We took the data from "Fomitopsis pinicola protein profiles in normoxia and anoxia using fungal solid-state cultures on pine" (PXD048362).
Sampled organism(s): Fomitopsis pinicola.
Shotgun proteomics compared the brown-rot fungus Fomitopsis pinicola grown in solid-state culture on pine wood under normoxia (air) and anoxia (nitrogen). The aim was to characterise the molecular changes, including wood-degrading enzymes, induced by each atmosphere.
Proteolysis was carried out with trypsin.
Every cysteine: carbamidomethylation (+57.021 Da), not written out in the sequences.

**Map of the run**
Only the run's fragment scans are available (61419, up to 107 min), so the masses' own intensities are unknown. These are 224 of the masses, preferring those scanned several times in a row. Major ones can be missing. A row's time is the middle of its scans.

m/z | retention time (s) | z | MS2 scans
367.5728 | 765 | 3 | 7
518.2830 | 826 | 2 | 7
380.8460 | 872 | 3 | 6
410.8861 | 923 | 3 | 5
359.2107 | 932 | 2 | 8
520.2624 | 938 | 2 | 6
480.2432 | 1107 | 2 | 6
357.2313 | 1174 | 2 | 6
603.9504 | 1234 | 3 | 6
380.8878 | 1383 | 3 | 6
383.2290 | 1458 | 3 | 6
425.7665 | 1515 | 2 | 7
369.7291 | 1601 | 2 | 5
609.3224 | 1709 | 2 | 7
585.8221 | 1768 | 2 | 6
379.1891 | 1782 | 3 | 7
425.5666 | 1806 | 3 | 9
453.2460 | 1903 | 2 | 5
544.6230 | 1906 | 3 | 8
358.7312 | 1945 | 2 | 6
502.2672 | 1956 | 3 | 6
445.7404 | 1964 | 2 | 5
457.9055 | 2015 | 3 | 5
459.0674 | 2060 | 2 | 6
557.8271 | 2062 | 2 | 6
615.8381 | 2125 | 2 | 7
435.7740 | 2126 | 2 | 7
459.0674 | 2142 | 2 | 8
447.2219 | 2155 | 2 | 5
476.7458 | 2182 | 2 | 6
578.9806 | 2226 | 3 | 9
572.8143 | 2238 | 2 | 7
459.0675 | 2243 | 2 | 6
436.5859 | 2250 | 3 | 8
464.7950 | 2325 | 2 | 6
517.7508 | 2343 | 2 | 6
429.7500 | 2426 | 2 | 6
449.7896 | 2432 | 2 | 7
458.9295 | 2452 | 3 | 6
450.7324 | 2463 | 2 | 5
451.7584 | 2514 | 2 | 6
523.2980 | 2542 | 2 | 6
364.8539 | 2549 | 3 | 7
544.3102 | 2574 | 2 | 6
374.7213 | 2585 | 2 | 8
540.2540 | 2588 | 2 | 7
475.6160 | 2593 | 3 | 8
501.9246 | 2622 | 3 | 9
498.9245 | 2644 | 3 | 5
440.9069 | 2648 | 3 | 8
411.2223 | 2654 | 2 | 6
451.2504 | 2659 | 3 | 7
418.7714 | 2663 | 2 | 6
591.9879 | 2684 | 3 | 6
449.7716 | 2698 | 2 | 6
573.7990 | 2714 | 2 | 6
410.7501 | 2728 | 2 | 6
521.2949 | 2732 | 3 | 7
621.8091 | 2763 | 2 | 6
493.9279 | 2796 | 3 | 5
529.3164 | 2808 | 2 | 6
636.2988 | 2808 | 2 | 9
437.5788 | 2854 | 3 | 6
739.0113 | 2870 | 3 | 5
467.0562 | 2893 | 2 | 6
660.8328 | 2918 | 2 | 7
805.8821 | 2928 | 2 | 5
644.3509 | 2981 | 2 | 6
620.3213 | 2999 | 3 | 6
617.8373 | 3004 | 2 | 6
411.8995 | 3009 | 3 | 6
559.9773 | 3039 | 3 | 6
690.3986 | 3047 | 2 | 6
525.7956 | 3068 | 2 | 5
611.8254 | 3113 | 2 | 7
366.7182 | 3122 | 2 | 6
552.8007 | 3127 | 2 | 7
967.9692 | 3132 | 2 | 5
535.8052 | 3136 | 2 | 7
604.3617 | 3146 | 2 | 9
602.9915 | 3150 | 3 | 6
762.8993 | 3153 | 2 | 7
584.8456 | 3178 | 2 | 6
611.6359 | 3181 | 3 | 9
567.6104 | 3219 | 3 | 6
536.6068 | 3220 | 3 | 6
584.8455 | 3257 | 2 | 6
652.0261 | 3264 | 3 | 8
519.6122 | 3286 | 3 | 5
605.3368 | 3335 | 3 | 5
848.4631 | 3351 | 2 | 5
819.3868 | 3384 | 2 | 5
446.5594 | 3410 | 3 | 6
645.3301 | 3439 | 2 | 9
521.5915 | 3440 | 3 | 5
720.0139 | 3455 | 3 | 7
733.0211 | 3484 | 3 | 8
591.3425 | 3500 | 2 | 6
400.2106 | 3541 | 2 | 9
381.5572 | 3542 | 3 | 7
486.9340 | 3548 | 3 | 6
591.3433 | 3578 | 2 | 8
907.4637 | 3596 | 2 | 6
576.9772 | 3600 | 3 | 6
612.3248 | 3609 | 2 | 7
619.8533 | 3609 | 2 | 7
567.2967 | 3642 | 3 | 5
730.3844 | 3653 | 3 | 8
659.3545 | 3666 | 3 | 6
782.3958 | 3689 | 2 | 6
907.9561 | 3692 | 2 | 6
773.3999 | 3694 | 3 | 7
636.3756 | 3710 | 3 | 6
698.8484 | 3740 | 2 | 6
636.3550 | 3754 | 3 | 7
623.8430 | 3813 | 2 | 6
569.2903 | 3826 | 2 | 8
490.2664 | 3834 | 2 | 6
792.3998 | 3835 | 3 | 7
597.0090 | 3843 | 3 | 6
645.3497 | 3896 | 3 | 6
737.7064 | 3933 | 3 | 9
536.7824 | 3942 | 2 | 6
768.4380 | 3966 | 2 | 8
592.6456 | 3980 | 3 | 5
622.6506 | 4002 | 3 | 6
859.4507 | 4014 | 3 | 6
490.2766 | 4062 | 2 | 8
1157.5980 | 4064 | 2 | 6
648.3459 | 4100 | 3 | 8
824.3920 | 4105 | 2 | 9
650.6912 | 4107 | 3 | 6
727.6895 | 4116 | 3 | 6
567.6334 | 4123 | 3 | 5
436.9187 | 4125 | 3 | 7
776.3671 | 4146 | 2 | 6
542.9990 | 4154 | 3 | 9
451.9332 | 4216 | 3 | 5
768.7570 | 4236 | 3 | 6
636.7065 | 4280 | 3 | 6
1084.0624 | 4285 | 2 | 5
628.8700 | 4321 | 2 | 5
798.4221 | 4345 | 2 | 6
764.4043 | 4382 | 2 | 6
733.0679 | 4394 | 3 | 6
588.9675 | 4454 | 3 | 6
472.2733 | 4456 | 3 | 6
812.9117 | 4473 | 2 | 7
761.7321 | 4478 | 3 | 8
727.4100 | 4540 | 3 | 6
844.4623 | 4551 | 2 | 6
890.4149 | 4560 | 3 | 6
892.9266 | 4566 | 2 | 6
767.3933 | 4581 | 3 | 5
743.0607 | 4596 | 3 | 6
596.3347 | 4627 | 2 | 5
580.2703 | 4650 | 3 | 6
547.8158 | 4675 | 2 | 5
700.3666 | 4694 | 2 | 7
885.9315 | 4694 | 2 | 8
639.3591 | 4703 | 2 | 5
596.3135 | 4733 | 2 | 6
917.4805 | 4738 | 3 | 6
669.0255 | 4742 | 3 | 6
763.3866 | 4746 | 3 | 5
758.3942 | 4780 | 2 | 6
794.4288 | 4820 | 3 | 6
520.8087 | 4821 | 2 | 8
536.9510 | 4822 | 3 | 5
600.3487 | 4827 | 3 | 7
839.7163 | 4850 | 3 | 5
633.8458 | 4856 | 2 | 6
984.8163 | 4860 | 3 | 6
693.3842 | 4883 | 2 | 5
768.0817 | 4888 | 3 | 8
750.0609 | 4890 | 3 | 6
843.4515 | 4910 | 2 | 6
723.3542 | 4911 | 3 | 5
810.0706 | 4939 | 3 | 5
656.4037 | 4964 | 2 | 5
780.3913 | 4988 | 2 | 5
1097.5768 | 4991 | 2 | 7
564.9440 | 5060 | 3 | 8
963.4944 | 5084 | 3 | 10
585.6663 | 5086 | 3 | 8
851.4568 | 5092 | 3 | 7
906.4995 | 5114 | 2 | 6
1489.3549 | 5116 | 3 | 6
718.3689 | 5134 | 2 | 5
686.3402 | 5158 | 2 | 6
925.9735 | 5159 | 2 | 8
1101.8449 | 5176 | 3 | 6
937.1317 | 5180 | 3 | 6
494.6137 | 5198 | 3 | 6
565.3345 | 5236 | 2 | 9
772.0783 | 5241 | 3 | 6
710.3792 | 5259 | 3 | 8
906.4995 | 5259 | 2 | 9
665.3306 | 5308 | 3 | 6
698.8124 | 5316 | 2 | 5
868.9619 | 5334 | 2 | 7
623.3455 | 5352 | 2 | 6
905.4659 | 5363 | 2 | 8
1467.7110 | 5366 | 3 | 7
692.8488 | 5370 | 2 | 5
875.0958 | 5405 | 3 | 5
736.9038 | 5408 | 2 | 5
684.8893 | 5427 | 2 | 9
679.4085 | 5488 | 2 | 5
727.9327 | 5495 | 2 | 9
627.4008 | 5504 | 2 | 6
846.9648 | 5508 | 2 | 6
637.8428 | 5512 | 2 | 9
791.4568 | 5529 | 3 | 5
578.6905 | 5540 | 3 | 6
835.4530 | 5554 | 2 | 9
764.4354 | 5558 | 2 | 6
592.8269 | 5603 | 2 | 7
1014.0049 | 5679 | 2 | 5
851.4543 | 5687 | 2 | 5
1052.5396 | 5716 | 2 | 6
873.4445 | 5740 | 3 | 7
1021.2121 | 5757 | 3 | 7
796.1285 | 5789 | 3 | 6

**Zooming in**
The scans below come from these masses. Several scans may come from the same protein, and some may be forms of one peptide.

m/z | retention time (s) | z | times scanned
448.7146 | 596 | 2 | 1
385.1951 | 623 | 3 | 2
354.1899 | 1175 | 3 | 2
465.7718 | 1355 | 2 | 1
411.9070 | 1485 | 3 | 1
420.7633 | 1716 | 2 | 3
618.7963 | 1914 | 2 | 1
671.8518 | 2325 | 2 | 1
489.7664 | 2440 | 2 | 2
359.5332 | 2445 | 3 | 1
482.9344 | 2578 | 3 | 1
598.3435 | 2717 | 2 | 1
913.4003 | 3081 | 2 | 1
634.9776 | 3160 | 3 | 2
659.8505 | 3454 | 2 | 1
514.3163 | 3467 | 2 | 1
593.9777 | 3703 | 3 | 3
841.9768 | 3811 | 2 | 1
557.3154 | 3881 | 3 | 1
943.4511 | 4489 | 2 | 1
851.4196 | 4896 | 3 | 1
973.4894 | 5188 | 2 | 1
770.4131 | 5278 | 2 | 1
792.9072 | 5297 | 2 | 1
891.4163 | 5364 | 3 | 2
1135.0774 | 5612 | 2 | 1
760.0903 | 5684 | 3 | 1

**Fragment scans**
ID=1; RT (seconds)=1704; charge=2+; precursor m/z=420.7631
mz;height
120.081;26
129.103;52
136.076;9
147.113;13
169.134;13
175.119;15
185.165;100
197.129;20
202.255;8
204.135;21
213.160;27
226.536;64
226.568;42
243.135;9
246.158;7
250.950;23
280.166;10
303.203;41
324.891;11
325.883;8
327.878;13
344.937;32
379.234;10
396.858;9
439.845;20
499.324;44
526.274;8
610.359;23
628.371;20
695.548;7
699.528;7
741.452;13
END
Fragment assignments: {"y1-H2O": 129.103, "y1": 147.113, "int(PV-CO)": 169.134, "a2": 185.165, "int(PV)": 197.129, "y2": 204.135, "b2": 213.160, "int(LE)": 243.135, "y3": 303.203, "y5": 499.324, "y6-H2O": 610.359, "y6": 628.371, "y7": 741.452}
Sequence: VLEPVVGK (high, 99%)
Protein: Dbl domain-containing protein (FOMPIDRAFT_148936, S8E7U5, Fomitopsis schrenkii)

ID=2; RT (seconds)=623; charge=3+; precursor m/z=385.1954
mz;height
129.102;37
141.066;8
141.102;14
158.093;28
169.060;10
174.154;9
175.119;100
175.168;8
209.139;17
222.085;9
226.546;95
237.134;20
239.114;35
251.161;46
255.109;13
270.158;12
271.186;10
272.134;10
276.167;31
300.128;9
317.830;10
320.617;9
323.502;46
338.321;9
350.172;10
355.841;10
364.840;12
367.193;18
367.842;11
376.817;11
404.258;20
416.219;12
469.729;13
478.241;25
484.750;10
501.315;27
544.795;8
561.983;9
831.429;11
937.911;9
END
Fragment assignments: {"a2": 158.093, "b2-NH3": 169.060, "y1": 175.119, "y4 2+": 251.161, "y2": 276.167, "y8 3+": 323.502, "y3": 404.258, "y7 2+": 416.219, "y8 2+": 484.750, "y4": 501.315, "y7": 831.429}
Sequence: ANHSENPKTR (high, 99%)
Protein: Cytochrome P450 (FOMPIDRAFT_1033094, S8DQQ5, Fomitopsis schrenkii)

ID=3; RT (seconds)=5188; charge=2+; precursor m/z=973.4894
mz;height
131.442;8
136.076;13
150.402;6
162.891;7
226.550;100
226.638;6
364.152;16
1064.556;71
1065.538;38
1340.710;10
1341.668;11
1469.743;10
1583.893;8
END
Fragment assignments: {"Imm-Y": 136.076, "b3": 364.152, "y9": 1064.556, "y11": 1340.710, "y12": 1469.743}
Sequence: EAYLEYIPNYPIAAYR (fairly high, 90%)
Protein: Dbl domain-containing protein (FOMPIDRAFT_148936, S8E7U5, Fomitopsis schrenkii)

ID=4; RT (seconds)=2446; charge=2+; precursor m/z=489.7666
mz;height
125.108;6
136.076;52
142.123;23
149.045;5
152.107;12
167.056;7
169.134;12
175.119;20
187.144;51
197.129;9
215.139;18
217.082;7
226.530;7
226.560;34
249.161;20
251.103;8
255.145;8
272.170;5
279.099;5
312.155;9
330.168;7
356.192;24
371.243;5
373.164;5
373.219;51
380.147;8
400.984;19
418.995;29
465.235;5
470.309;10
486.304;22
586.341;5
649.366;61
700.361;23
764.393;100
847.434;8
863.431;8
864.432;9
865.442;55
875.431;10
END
Fragment assignments: {"Imm-Y": 136.076, "y1": 175.119, "a2": 187.144, "b2-H2O": 197.129, "b2": 215.139, "int(TD)": 217.082, "int(DY-CO)": 251.103, "int(DY)": 279.099, "b3-H2O": 312.155, "b3": 330.168, "y3-NH3": 356.192, "y3": 373.219, "int(TDY)": 380.147, "y4": 486.304, "y5": 649.366, "y6": 764.393, "y7-H2O": 847.434, "y7": 865.442}
Sequence: LTDYLPTR (high, 99%)
Protein: Cytochrome P450 (FOMPIDRAFT_1033094, S8DQQ5, Fomitopsis schrenkii)
Apparently also in the isolation window: LYDDVVPR [z=2] - y2 272.170, y3 371.243, y4 470.309, y6 700.361, y7 863.431

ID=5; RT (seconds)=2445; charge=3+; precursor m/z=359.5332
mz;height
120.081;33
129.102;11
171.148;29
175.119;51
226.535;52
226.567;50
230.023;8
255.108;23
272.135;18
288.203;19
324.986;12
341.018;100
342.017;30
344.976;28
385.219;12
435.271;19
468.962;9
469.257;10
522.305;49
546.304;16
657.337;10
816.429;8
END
Fragment assignments: {"Imm-F": 120.081, "y1": 175.119, "b2-NH3": 255.108, "b2": 272.135, "y2": 288.203, "b3": 385.219, "y3": 435.271, "y4-NH3": 546.304}
Sequence: DRLEQFIR (high, 99%)
Protein: Dbl domain-containing protein (FOMPIDRAFT_148936, S8E7U5, Fomitopsis schrenkii)

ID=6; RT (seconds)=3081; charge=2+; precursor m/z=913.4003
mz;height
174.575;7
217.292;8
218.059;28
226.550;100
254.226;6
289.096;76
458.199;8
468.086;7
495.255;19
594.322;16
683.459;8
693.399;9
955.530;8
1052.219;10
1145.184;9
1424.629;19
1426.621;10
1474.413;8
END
Fragment assignments: {"b2": 218.059, "b3": 289.096, "y4": 495.255, "y5": 594.322}
Sequence: CGALDEEDNEVVNAYK (fairly high, 90%)
Protein: Cytochrome P450 (FOMPIDRAFT_1033094, S8DQQ5, Fomitopsis schrenkii)

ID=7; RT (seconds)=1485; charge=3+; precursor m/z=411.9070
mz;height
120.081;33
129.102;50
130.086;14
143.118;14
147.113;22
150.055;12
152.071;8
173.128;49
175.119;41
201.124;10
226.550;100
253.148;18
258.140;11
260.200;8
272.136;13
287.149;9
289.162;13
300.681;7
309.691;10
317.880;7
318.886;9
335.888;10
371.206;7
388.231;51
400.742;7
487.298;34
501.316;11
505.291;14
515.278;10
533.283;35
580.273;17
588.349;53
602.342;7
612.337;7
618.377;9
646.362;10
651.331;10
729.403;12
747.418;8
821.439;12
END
Fragment assignments: {"Imm-F": 120.081, "int(TV-CO)": 173.128, "y1": 175.119, "int(TV)": 201.124, "b4-H2O 2+": 258.140, "y2-NH3": 272.136, "b2-NH3": 287.149, "y2": 289.162, "y3-NH3": 371.206, "y3": 388.231, "y4": 487.298, "a4": 505.291, "b4-H2O": 515.278, "b4": 533.283, "y5": 588.349, "a5": 618.377, "b5": 646.362, "b6-H2O": 729.403, "b6": 747.418}
Sequence: FRQTLTVVNR (high, 99%)
Protein: Cytochrome P450 (FOMPIDRAFT_1033094, S8DQQ5, Fomitopsis schrenkii)

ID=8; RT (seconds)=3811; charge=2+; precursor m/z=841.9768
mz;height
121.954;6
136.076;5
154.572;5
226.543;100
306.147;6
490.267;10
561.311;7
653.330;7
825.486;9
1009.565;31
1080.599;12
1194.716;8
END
Fragment assignments: {"Imm-Y": 136.076, "int(YAA)": 306.147, "b5": 490.267, "y8": 825.486, "y10": 1009.565, "y11": 1080.599}
Sequence: ALYAALAPSPQTAAPLK (fairly high, 90%)
Protein: Nuclear pore complex protein (FOMPIDRAFT_1044042, S8EWR0, Fomitopsis schrenkii)

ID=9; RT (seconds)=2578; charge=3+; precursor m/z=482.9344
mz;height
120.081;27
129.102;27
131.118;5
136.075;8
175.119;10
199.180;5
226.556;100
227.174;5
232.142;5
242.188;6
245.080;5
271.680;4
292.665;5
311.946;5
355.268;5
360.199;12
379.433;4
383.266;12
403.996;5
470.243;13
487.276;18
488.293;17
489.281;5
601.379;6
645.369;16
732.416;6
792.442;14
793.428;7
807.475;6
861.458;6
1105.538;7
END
Fragment assignments: {"Imm-F": 120.081, "y1": 175.119, "b2": 242.188, "b5 2+": 292.665, "b4-NH3": 470.243, "b4": 487.276, "y6": 645.369, "y7": 792.442}
Sequence: KIMNPAFSAAQLR (high, 99%)
Protein: Cytochrome P450 (FOMPIDRAFT_1033094, S8DQQ5, Fomitopsis schrenkii)

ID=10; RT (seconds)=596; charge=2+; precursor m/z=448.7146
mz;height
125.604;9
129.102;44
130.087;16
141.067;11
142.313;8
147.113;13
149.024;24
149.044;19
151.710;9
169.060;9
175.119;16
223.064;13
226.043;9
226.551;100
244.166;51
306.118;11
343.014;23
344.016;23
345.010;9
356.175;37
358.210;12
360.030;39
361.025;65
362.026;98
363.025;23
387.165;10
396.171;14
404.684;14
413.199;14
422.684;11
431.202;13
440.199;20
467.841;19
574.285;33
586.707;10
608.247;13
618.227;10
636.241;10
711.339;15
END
Compared with scan 2, the neutral mass is about 257.15 Da lighter. Moved by the same mass, divided by the ion's charge: that scan's y3 to 147.113 (y1 here), y4 to 244.166 (y2 here), y7 to 574.285 (y5 here), y8 2+ to 356.175 (y6 2+ here).
Fragment assignments: {"y1-H2O": 129.102, "y1-NH3": 130.087, "y1": 147.113, "b2-NH3": 169.060, "y2": 244.166, "b3-NH3": 306.118, "y6 2+": 356.175, "y3": 358.210, "y7-NH3 2+": 404.684, "y7 2+": 413.199, "parent-NH3 2+": 440.199, "y5": 574.285, "b6-NH3": 636.241, "y6": 711.339}
Sequence: ANHSENPK (fairly high, 95%)
Protein: Cytochrome P450 (FOMPIDRAFT_1033094, S8DQQ5, Fomitopsis schrenkii)

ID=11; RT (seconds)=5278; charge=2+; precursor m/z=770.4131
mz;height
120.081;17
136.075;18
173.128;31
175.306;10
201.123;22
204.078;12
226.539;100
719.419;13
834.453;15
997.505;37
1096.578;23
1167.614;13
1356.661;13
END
Fragment assignments: {"Imm-F": 120.081, "Imm-Y": 136.075, "a2": 173.128, "b2": 201.123, "y6": 719.419, "y7": 834.453, "y8": 997.505, "y9": 1096.578, "y10": 1167.614}
Sequence: TVTAAVYDAVLNFR (fairly high, 90%)
Protein: Dbl domain-containing protein (FOMPIDRAFT_148936, S8E7U5, Fomitopsis schrenkii)

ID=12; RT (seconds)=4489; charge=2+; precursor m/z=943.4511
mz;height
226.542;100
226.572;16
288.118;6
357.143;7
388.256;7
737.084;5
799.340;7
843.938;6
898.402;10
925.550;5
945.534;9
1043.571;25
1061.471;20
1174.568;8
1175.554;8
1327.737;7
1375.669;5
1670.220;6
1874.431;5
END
Fragment assignments: {"y7": 799.340, "y8": 898.402, "y9": 1061.471, "y10": 1174.568}
Sequence: [Gln->pyro-Glu]-QITGESILYVEGDDHAR (fairly high, 90%)
Protein: Cytochrome P450 (FOMPIDRAFT_1033094, S8DQQ5, Fomitopsis schrenkii)

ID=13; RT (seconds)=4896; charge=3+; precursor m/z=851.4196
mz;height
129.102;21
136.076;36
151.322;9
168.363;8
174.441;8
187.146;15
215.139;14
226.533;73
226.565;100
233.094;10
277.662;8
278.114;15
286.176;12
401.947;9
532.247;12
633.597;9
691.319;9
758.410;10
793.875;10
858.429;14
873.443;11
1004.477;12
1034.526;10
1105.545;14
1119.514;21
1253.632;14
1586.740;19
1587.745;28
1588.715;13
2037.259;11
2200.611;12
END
Fragment assignments: {"Imm-Y": 136.076, "b2": 278.114, "y4": 532.247, "y6": 758.410, "y14 2+": 793.875, "y7": 873.443, "y8": 1004.477, "y9": 1119.514, "y14": 1586.740, "y14 isotope": 1587.745}
Sequence: YNSNLVFKPGEAIDMDLLNENR (fairly high, 90%)
Protein: Dbl domain-containing protein (FOMPIDRAFT_148936, S8E7U5, Fomitopsis schrenkii)

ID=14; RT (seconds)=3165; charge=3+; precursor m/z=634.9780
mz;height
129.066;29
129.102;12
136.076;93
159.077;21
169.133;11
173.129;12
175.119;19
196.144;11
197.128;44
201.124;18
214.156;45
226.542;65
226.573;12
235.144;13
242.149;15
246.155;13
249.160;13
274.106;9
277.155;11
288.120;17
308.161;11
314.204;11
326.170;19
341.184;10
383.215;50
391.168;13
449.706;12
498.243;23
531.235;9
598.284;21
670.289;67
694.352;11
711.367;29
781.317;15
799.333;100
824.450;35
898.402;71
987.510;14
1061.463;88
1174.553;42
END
Relative to scan 12, the neutral mass is about 17.02 Da heavier. Shared peaks include that scan's y7, y8, y9 and y10.
Fragment assignments: {"Imm-Y": 136.076, "int(TG)": 159.077, "int(SI-CO)": 173.129, "y1": 175.119, "int(SI)": 201.124, "a2": 214.156, "b2": 242.149, "y2": 246.155, "int(LY-CO)": 249.160, "int(GES)": 274.106, "int(LY)": 277.155, "int(TGE)": 288.120, "b3-NH3": 326.170, "y3": 383.215, "y7-H2O 2+": 391.168, "y8 2+": 449.706, "y4": 498.243, "y9 2+": 531.235, "b6-H2O": 598.284, "y6": 670.289, "b7-H2O": 711.367, "y7-H2O": 781.317, "y7": 799.333, "b8-H2O": 824.450, "y8": 898.402, "b9-H2O": 987.510, "y9": 1061.463, "y10": 1174.553}
Sequence: QITGESILYVEGDDHAR (high, 99%)
Protein: Cytochrome P450 (FOMPIDRAFT_1033094, S8DQQ5, Fomitopsis schrenkii)

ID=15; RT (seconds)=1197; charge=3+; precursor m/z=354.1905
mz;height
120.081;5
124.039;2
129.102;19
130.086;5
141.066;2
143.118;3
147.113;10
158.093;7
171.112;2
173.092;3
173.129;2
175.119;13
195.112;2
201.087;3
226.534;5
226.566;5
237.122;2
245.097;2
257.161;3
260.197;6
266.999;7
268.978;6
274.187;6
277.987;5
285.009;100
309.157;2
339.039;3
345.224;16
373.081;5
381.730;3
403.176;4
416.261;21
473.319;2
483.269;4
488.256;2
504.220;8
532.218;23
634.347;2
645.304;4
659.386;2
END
Fragment assignments: {"y1-NH3": 158.093, "y1": 175.119, "y2-NH3": 257.161, "y2": 274.187, "y3": 345.224, "b3": 403.176, "y4": 416.261, "a4": 504.220, "b4": 532.218, "b5": 645.304}
Sequence: MRDEIAAVR (high, 99%)
Protein: Cytochrome P450 (FOMPIDRAFT_1033094, S8DQQ5, Fomitopsis schrenkii)

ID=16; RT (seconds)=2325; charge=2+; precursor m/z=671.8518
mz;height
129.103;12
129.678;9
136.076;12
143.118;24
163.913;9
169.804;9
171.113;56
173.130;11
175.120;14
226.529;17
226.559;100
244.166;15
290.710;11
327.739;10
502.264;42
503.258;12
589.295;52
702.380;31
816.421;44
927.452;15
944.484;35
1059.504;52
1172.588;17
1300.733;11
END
Fragment assignments: {"a2": 143.118, "b2": 171.113, "y1": 175.120, "y4": 502.264, "y5": 589.295, "y6": 702.380, "y7": 816.421, "y8-NH3": 927.452, "y8": 944.484, "y9": 1059.504, "y10": 1172.588}
Sequence: VALDQNLSPTER (high, 99%)
Protein: Nuclear pore complex protein (FOMPIDRAFT_1044042, S8EWR0, Fomitopsis schrenkii)

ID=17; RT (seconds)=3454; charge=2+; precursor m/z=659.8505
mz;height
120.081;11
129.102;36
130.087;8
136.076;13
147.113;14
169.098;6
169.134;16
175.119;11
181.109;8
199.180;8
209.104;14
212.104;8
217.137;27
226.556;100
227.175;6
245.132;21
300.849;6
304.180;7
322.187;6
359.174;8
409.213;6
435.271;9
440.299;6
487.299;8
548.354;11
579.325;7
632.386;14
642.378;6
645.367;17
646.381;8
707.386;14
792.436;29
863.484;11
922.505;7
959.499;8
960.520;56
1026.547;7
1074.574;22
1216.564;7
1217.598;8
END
Against scan 9, the neutral mass is about 128.09 Da lighter. Recurring here: scan 9's y1, y6 and y7. Moved by the same mass: that scan's b4 to 359.174 (b3 here).
Fragment assignments: {"Imm-F": 120.081, "y1": 175.119, "a2": 217.137, "b2": 245.132, "b3": 359.174, "y4": 487.299, "y6": 645.367, "y7": 792.436, "y9": 960.520, "y10": 1074.574}
Sequence: IMNPAFSAAQLR (high, 99%)
Protein: Cytochrome P450 (FOMPIDRAFT_1033094, S8DQQ5, Fomitopsis schrenkii)
Apparently also in the isolation window: HALIIYDDLSKQAVAYR [z=3] - b2 209.104, b3 322.187, b4 435.271, b5 548.354, y5 579.325, y6 707.386, y8 922.505

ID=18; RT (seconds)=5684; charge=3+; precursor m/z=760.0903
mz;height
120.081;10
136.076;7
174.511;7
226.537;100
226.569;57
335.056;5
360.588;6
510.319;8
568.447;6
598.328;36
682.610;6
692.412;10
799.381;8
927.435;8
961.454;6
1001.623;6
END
Fragment assignments: {"Imm-F": 120.081, "b9 2+": 510.319, "y5": 598.328, "b6": 692.412, "b9-H2O": 1001.623}
Sequence: RPIPLDLLTLANFTDPPTQR (low, 60%)
Protein: Dbl domain-containing protein (FOMPIDRAFT_148936, S8E7U5, Fomitopsis schrenkii), if the peptide is right

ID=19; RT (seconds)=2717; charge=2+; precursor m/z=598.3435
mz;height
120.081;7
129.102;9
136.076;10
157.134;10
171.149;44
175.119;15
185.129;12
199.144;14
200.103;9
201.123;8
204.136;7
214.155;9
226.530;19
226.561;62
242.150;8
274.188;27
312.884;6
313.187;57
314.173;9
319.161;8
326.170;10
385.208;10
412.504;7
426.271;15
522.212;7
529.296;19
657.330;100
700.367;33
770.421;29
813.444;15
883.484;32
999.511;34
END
Fragment assignments: {"a2": 157.134, "y1": 175.119, "b2": 185.129, "int(AQ)": 200.103, "int(QI-CO)": 214.155, "int(QI)": 242.150, "y2": 274.188, "b3": 313.187, "b4": 426.271, "y6": 657.330, "y7": 770.421}
Sequence: LAQIIPGNDVR (high, 99%)
Protein: Dbl domain-containing protein (FOMPIDRAFT_148936, S8E7U5, Fomitopsis schrenkii)

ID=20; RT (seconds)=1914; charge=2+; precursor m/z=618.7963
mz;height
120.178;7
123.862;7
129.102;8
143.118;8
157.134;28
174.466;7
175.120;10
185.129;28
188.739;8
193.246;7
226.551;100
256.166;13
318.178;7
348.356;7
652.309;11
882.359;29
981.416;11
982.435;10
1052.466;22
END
Fragment assignments: {"a2": 157.134, "y1": 175.120, "b2": 185.129, "b3": 256.166, "y5": 652.309, "y7": 882.359, "y9": 1052.466}
Sequence: ALAVDDANYER (high, 99%)
Protein: Nuclear pore complex protein (FOMPIDRAFT_1044042, S8EWR0, Fomitopsis schrenkii)

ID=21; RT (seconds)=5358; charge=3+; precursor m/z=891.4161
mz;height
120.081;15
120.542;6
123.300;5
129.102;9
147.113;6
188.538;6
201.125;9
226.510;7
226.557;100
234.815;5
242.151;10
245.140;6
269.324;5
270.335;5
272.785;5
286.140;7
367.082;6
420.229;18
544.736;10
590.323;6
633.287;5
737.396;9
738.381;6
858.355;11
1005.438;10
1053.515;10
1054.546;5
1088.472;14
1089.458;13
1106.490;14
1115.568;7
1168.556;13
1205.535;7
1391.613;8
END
Fragment assignments: {"Imm-F": 120.081, "y1-H2O": 129.102, "y1": 147.113, "int(TV)": 201.125, "int(GIA)": 242.151, "int(VAD)": 286.140, "y4": 420.229, "b10-H2O 2+": 544.736, "y6": 590.323, "y7": 737.396, "b8": 858.355, "b9": 1005.438, "y10": 1053.515, "b10-H2O": 1088.472, "b10-NH3": 1089.458, "b10": 1106.490, "y11": 1168.556, "b11": 1205.535, "b13": 1391.613}
Sequence: VAERGDDDFTVADLDGMQFGIAAMK (fairly high, 90%)
Protein: Cytochrome P450 (FOMPIDRAFT_1033094, S8DQQ5, Fomitopsis schrenkii)

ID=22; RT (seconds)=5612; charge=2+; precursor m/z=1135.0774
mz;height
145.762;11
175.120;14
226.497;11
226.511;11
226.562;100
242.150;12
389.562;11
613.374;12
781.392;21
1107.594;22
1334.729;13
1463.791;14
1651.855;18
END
Fragment assignments: {"y1": 175.120, "b2": 242.150, "y6": 781.392, "y9": 1107.594, "y11": 1334.729, "y12": 1463.791, "y14": 1651.855}
Sequence: IQSTSTSTEQVINVATWFTR (fairly high, 90%)
Protein: Cytochrome P450 (FOMPIDRAFT_1033094, S8DQQ5, Fomitopsis schrenkii)

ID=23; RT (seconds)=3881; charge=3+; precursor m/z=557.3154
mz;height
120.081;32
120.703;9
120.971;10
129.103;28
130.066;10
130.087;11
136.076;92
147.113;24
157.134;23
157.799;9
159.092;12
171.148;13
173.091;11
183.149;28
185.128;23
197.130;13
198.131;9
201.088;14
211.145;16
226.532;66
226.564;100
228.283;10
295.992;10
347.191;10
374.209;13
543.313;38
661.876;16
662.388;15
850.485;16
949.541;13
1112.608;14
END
Fragment assignments: {"y1-H2O": 129.103, "y2-NH3 2+": 130.066, "y1-NH3": 130.087, "Imm-Y": 136.076, "y1": 147.113, "a2": 157.134, "int(AE-CO)": 173.091, "int(PI-CO)": 183.149, "b2": 185.128, "int(PV)": 197.130, "int(AE)": 201.088, "int(PI)": 211.145, "y3": 347.191, "int(YPI)": 374.209, "y5": 543.313, "y12 2+": 661.876, "y8": 850.485, "y9": 949.541, "y10": 1112.608}
Sequence: LAYPIYVGHLPVAEK (high, 99%)
Protein: Dbl domain-containing protein (FOMPIDRAFT_148936, S8E7U5, Fomitopsis schrenkii)

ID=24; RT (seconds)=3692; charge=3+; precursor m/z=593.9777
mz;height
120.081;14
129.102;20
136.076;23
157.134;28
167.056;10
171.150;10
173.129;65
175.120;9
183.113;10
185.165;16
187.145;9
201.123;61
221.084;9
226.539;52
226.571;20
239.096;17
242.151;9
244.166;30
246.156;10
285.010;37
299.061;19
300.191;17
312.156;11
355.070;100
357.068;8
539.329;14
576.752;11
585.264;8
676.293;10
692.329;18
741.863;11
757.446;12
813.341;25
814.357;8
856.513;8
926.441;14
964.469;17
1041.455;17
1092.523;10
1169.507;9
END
Fragment assignments: {"Imm-F": 120.081, "Imm-Y": 136.076, "a2": 157.134, "y1": 175.120, "y8": 964.469, "y9": 1092.523}
Sequence: AIQYVLQTSGYHFPR (low, 60%)
Protein: Cytochrome P450 (FOMPIDRAFT_1033094, S8DQQ5, Fomitopsis schrenkii), if the peptide is right

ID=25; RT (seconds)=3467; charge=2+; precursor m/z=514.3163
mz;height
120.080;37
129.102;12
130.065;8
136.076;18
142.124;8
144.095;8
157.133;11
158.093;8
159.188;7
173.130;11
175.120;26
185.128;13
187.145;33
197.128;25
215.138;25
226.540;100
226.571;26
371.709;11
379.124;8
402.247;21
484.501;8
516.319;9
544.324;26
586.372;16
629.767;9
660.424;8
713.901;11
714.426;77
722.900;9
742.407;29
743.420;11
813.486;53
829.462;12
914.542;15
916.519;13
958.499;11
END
Fragment assignments: {"y1-NH3": 158.093, "y1": 175.120, "a2": 187.145, "b2-H2O": 197.128, "b2": 215.138, "y5": 544.324, "y7": 714.426, "y8": 813.486, "y9": 914.542}
Sequence: LTVGLANLAR (high, 99%)
Protein: Nuclear pore complex protein (FOMPIDRAFT_1044042, S8EWR0, Fomitopsis schrenkii)

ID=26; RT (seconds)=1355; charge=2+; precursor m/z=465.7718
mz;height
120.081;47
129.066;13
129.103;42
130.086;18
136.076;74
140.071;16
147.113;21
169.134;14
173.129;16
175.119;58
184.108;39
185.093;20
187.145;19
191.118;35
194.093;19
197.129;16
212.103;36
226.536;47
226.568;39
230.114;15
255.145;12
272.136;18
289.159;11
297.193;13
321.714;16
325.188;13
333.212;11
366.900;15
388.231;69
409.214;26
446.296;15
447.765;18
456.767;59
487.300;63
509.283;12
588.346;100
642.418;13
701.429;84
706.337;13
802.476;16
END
Against scan 7, the neutral mass is about 303.17 Da lighter. Recurring here: scan 7's y1, y2, y3, y4 and y5. Moved by the same mass: that scan's b4 to 230.114 (b2 here).
Fragment assignments: {"y1": 175.119, "b2-H2O": 212.103, "b2": 230.114, "y2-NH3": 272.136, "y2": 289.159, "b3-H2O": 325.188, "y3": 388.231, "parent-H2O 2+": 456.767, "y4": 487.300, "y5": 588.346, "y6": 701.429, "y7": 802.476}
Sequence: QTLTVVNR (high, 99%)
Protein: Cytochrome P450 (FOMPIDRAFT_1033094, S8DQQ5, Fomitopsis schrenkii)

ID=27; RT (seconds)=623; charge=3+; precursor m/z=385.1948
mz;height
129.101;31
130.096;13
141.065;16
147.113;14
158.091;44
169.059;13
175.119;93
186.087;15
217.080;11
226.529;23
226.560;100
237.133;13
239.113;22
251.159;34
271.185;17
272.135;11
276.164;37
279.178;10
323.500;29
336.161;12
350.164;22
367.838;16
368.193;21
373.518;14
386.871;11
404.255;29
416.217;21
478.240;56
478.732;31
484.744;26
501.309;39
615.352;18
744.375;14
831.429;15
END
Same precursor as scan 2 and at about the same time. The peaks in common include that scan's y2, y3, y4, y4 2+, y7, y7 2+, y8 2+ and y8 3+.
Fragment assignments: {"a2": 158.091, "b2-NH3": 169.059, "y1": 175.119, "b2": 186.087, "int(SE)": 217.080, "y4 2+": 251.159, "y2": 276.164, "y8 3+": 323.500, "y3": 404.255, "y7 2+": 416.217, "y8 2+": 484.744, "y4": 501.309, "y5": 615.352, "y7": 831.429}
Sequence: ANHSENPKTR (high, 99%)
Protein: Cytochrome P450 (FOMPIDRAFT_1033094, S8DQQ5, Fomitopsis schrenkii)

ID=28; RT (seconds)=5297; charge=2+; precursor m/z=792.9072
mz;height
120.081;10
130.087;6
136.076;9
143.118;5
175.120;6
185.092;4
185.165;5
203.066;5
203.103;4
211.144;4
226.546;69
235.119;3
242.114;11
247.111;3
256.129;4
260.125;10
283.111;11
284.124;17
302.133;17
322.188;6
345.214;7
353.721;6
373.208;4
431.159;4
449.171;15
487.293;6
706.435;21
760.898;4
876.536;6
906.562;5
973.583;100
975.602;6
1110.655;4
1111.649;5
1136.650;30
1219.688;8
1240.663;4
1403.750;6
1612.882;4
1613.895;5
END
Fragment assignments: {"Imm-F": 120.081, "Imm-Y": 136.076, "y1": 175.120, "int(PS)": 185.092, "b2": 203.066, "int(PSG)": 242.114, "int(VM[Oxidation])": 247.111, "b3-H2O": 284.124, "b3": 302.133, "y2": 322.188, "b4-H2O": 431.159, "b4": 449.171, "y9 2+": 487.293, "y8": 876.536, "y9": 973.583, "y10": 1136.650, "y11-CH4SO": 1219.688}
Sequence: DSVM[Oxidation]YPSGAILIFR (high, 99%)
Protein: Cytochrome P450 (FOMPIDRAFT_1033094, S8DQQ5, Fomitopsis schrenkii)

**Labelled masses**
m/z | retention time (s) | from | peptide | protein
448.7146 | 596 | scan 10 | ANHSENPK | Cytochrome P450 (S8DQQ5)
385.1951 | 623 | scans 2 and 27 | ANHSENPKTR | Cytochrome P450 (S8DQQ5)
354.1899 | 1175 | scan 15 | MRDEIAAVR | Cytochrome P450 (S8DQQ5)
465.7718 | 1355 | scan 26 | QTLTVVNR | Cytochrome P450 (S8DQQ5)
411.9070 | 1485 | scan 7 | FRQTLTVVNR | Cytochrome P450 (S8DQQ5)
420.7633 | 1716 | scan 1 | VLEPVVGK | Dbl domain-containing protein (S8E7U5)
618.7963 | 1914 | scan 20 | ALAVDDANYER | Nuclear pore complex protein (S8EWR0)
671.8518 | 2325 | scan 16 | VALDQNLSPTER | Nuclear pore complex protein (S8EWR0)
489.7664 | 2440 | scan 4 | LTDYLPTR | Cytochrome P450 (S8DQQ5)
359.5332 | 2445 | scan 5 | DRLEQFIR | Dbl domain-containing protein (S8E7U5)
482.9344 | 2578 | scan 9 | KIMNPAFSAAQLR | Cytochrome P450 (S8DQQ5)
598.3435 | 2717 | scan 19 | LAQIIPGNDVR | Dbl domain-containing protein (S8E7U5)
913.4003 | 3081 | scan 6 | CGALDEEDNEVVNAYK | Cytochrome P450 (S8DQQ5)
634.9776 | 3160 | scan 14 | QITGESILYVEGDDHAR | Cytochrome P450 (S8DQQ5)
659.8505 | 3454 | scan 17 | IMNPAFSAAQLR | Cytochrome P450 (S8DQQ5)
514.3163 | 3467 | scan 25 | LTVGLANLAR | Nuclear pore complex protein (S8EWR0)
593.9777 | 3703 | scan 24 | AIQYVLQTSGYHFPR (uncertain) | Cytochrome P450 (S8DQQ5), if the peptide is right
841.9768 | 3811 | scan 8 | ALYAALAPSPQTAAPLK | Nuclear pore complex protein (S8EWR0)
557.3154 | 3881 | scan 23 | LAYPIYVGHLPVAEK | Dbl domain-containing protein (S8E7U5)
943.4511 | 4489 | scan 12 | [Gln->pyro-Glu]-QITGESILYVEGDDHAR | Cytochrome P450 (S8DQQ5)
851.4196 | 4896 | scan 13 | YNSNLVFKPGEAIDMDLLNENR | Dbl domain-containing protein (S8E7U5)
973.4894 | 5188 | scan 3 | EAYLEYIPNYPIAAYR | Dbl domain-containing protein (S8E7U5)
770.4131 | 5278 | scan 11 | TVTAAVYDAVLNFR | Dbl domain-containing protein (S8E7U5)
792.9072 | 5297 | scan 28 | DSVM[Oxidation]YPSGAILIFR | Cytochrome P450 (S8DQQ5)
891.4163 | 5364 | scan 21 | VAERGDDDFTVADLDGMQFGIAAMK | Cytochrome P450 (S8DQQ5)
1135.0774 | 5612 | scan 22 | IQSTSTSTEQVINVATWFTR | Cytochrome P450 (S8DQQ5)
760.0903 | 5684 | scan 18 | RPIPLDLLTLANFTDPPTQR (uncertain) | Dbl domain-containing protein (S8E7U5), if the peptide is right

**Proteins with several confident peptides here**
- Scans 1, 3, 5, 11, 13, 19 and 23: 7 peptides of Dbl domain-containing protein (FOMPIDRAFT_148936, S8E7U5, Fomitopsis schrenkii). These scans cover residues 380-394, 551-558, 591-620, 714-735, 1049-1056 and 1213-1223 of its 1323 residues. Scan 18 may belong here too.
- Scans 2, 4, 6, 7, 9, 10, 12, 14, 15, 17, 21, 22, 26, 27 and 28: 13 peptides of Cytochrome P450 (FOMPIDRAFT_1033094, S8DQQ5, Fomitopsis schrenkii). These scans cover residues 110-126, 129-141, 162-181, 196-211, 216-229, 242-249, 254-263, 294-303, 345-353 and 356-380 of its 544 residues. Scan 24 may belong here too.
- Scans 8, 16, 20 and 25: 4 peptides of Nuclear pore complex protein (FOMPIDRAFT_1044042, S8EWR0, Fomitopsis schrenkii). These scans cover residues 183-193, 274-302 and 324-333 of its 787 residues.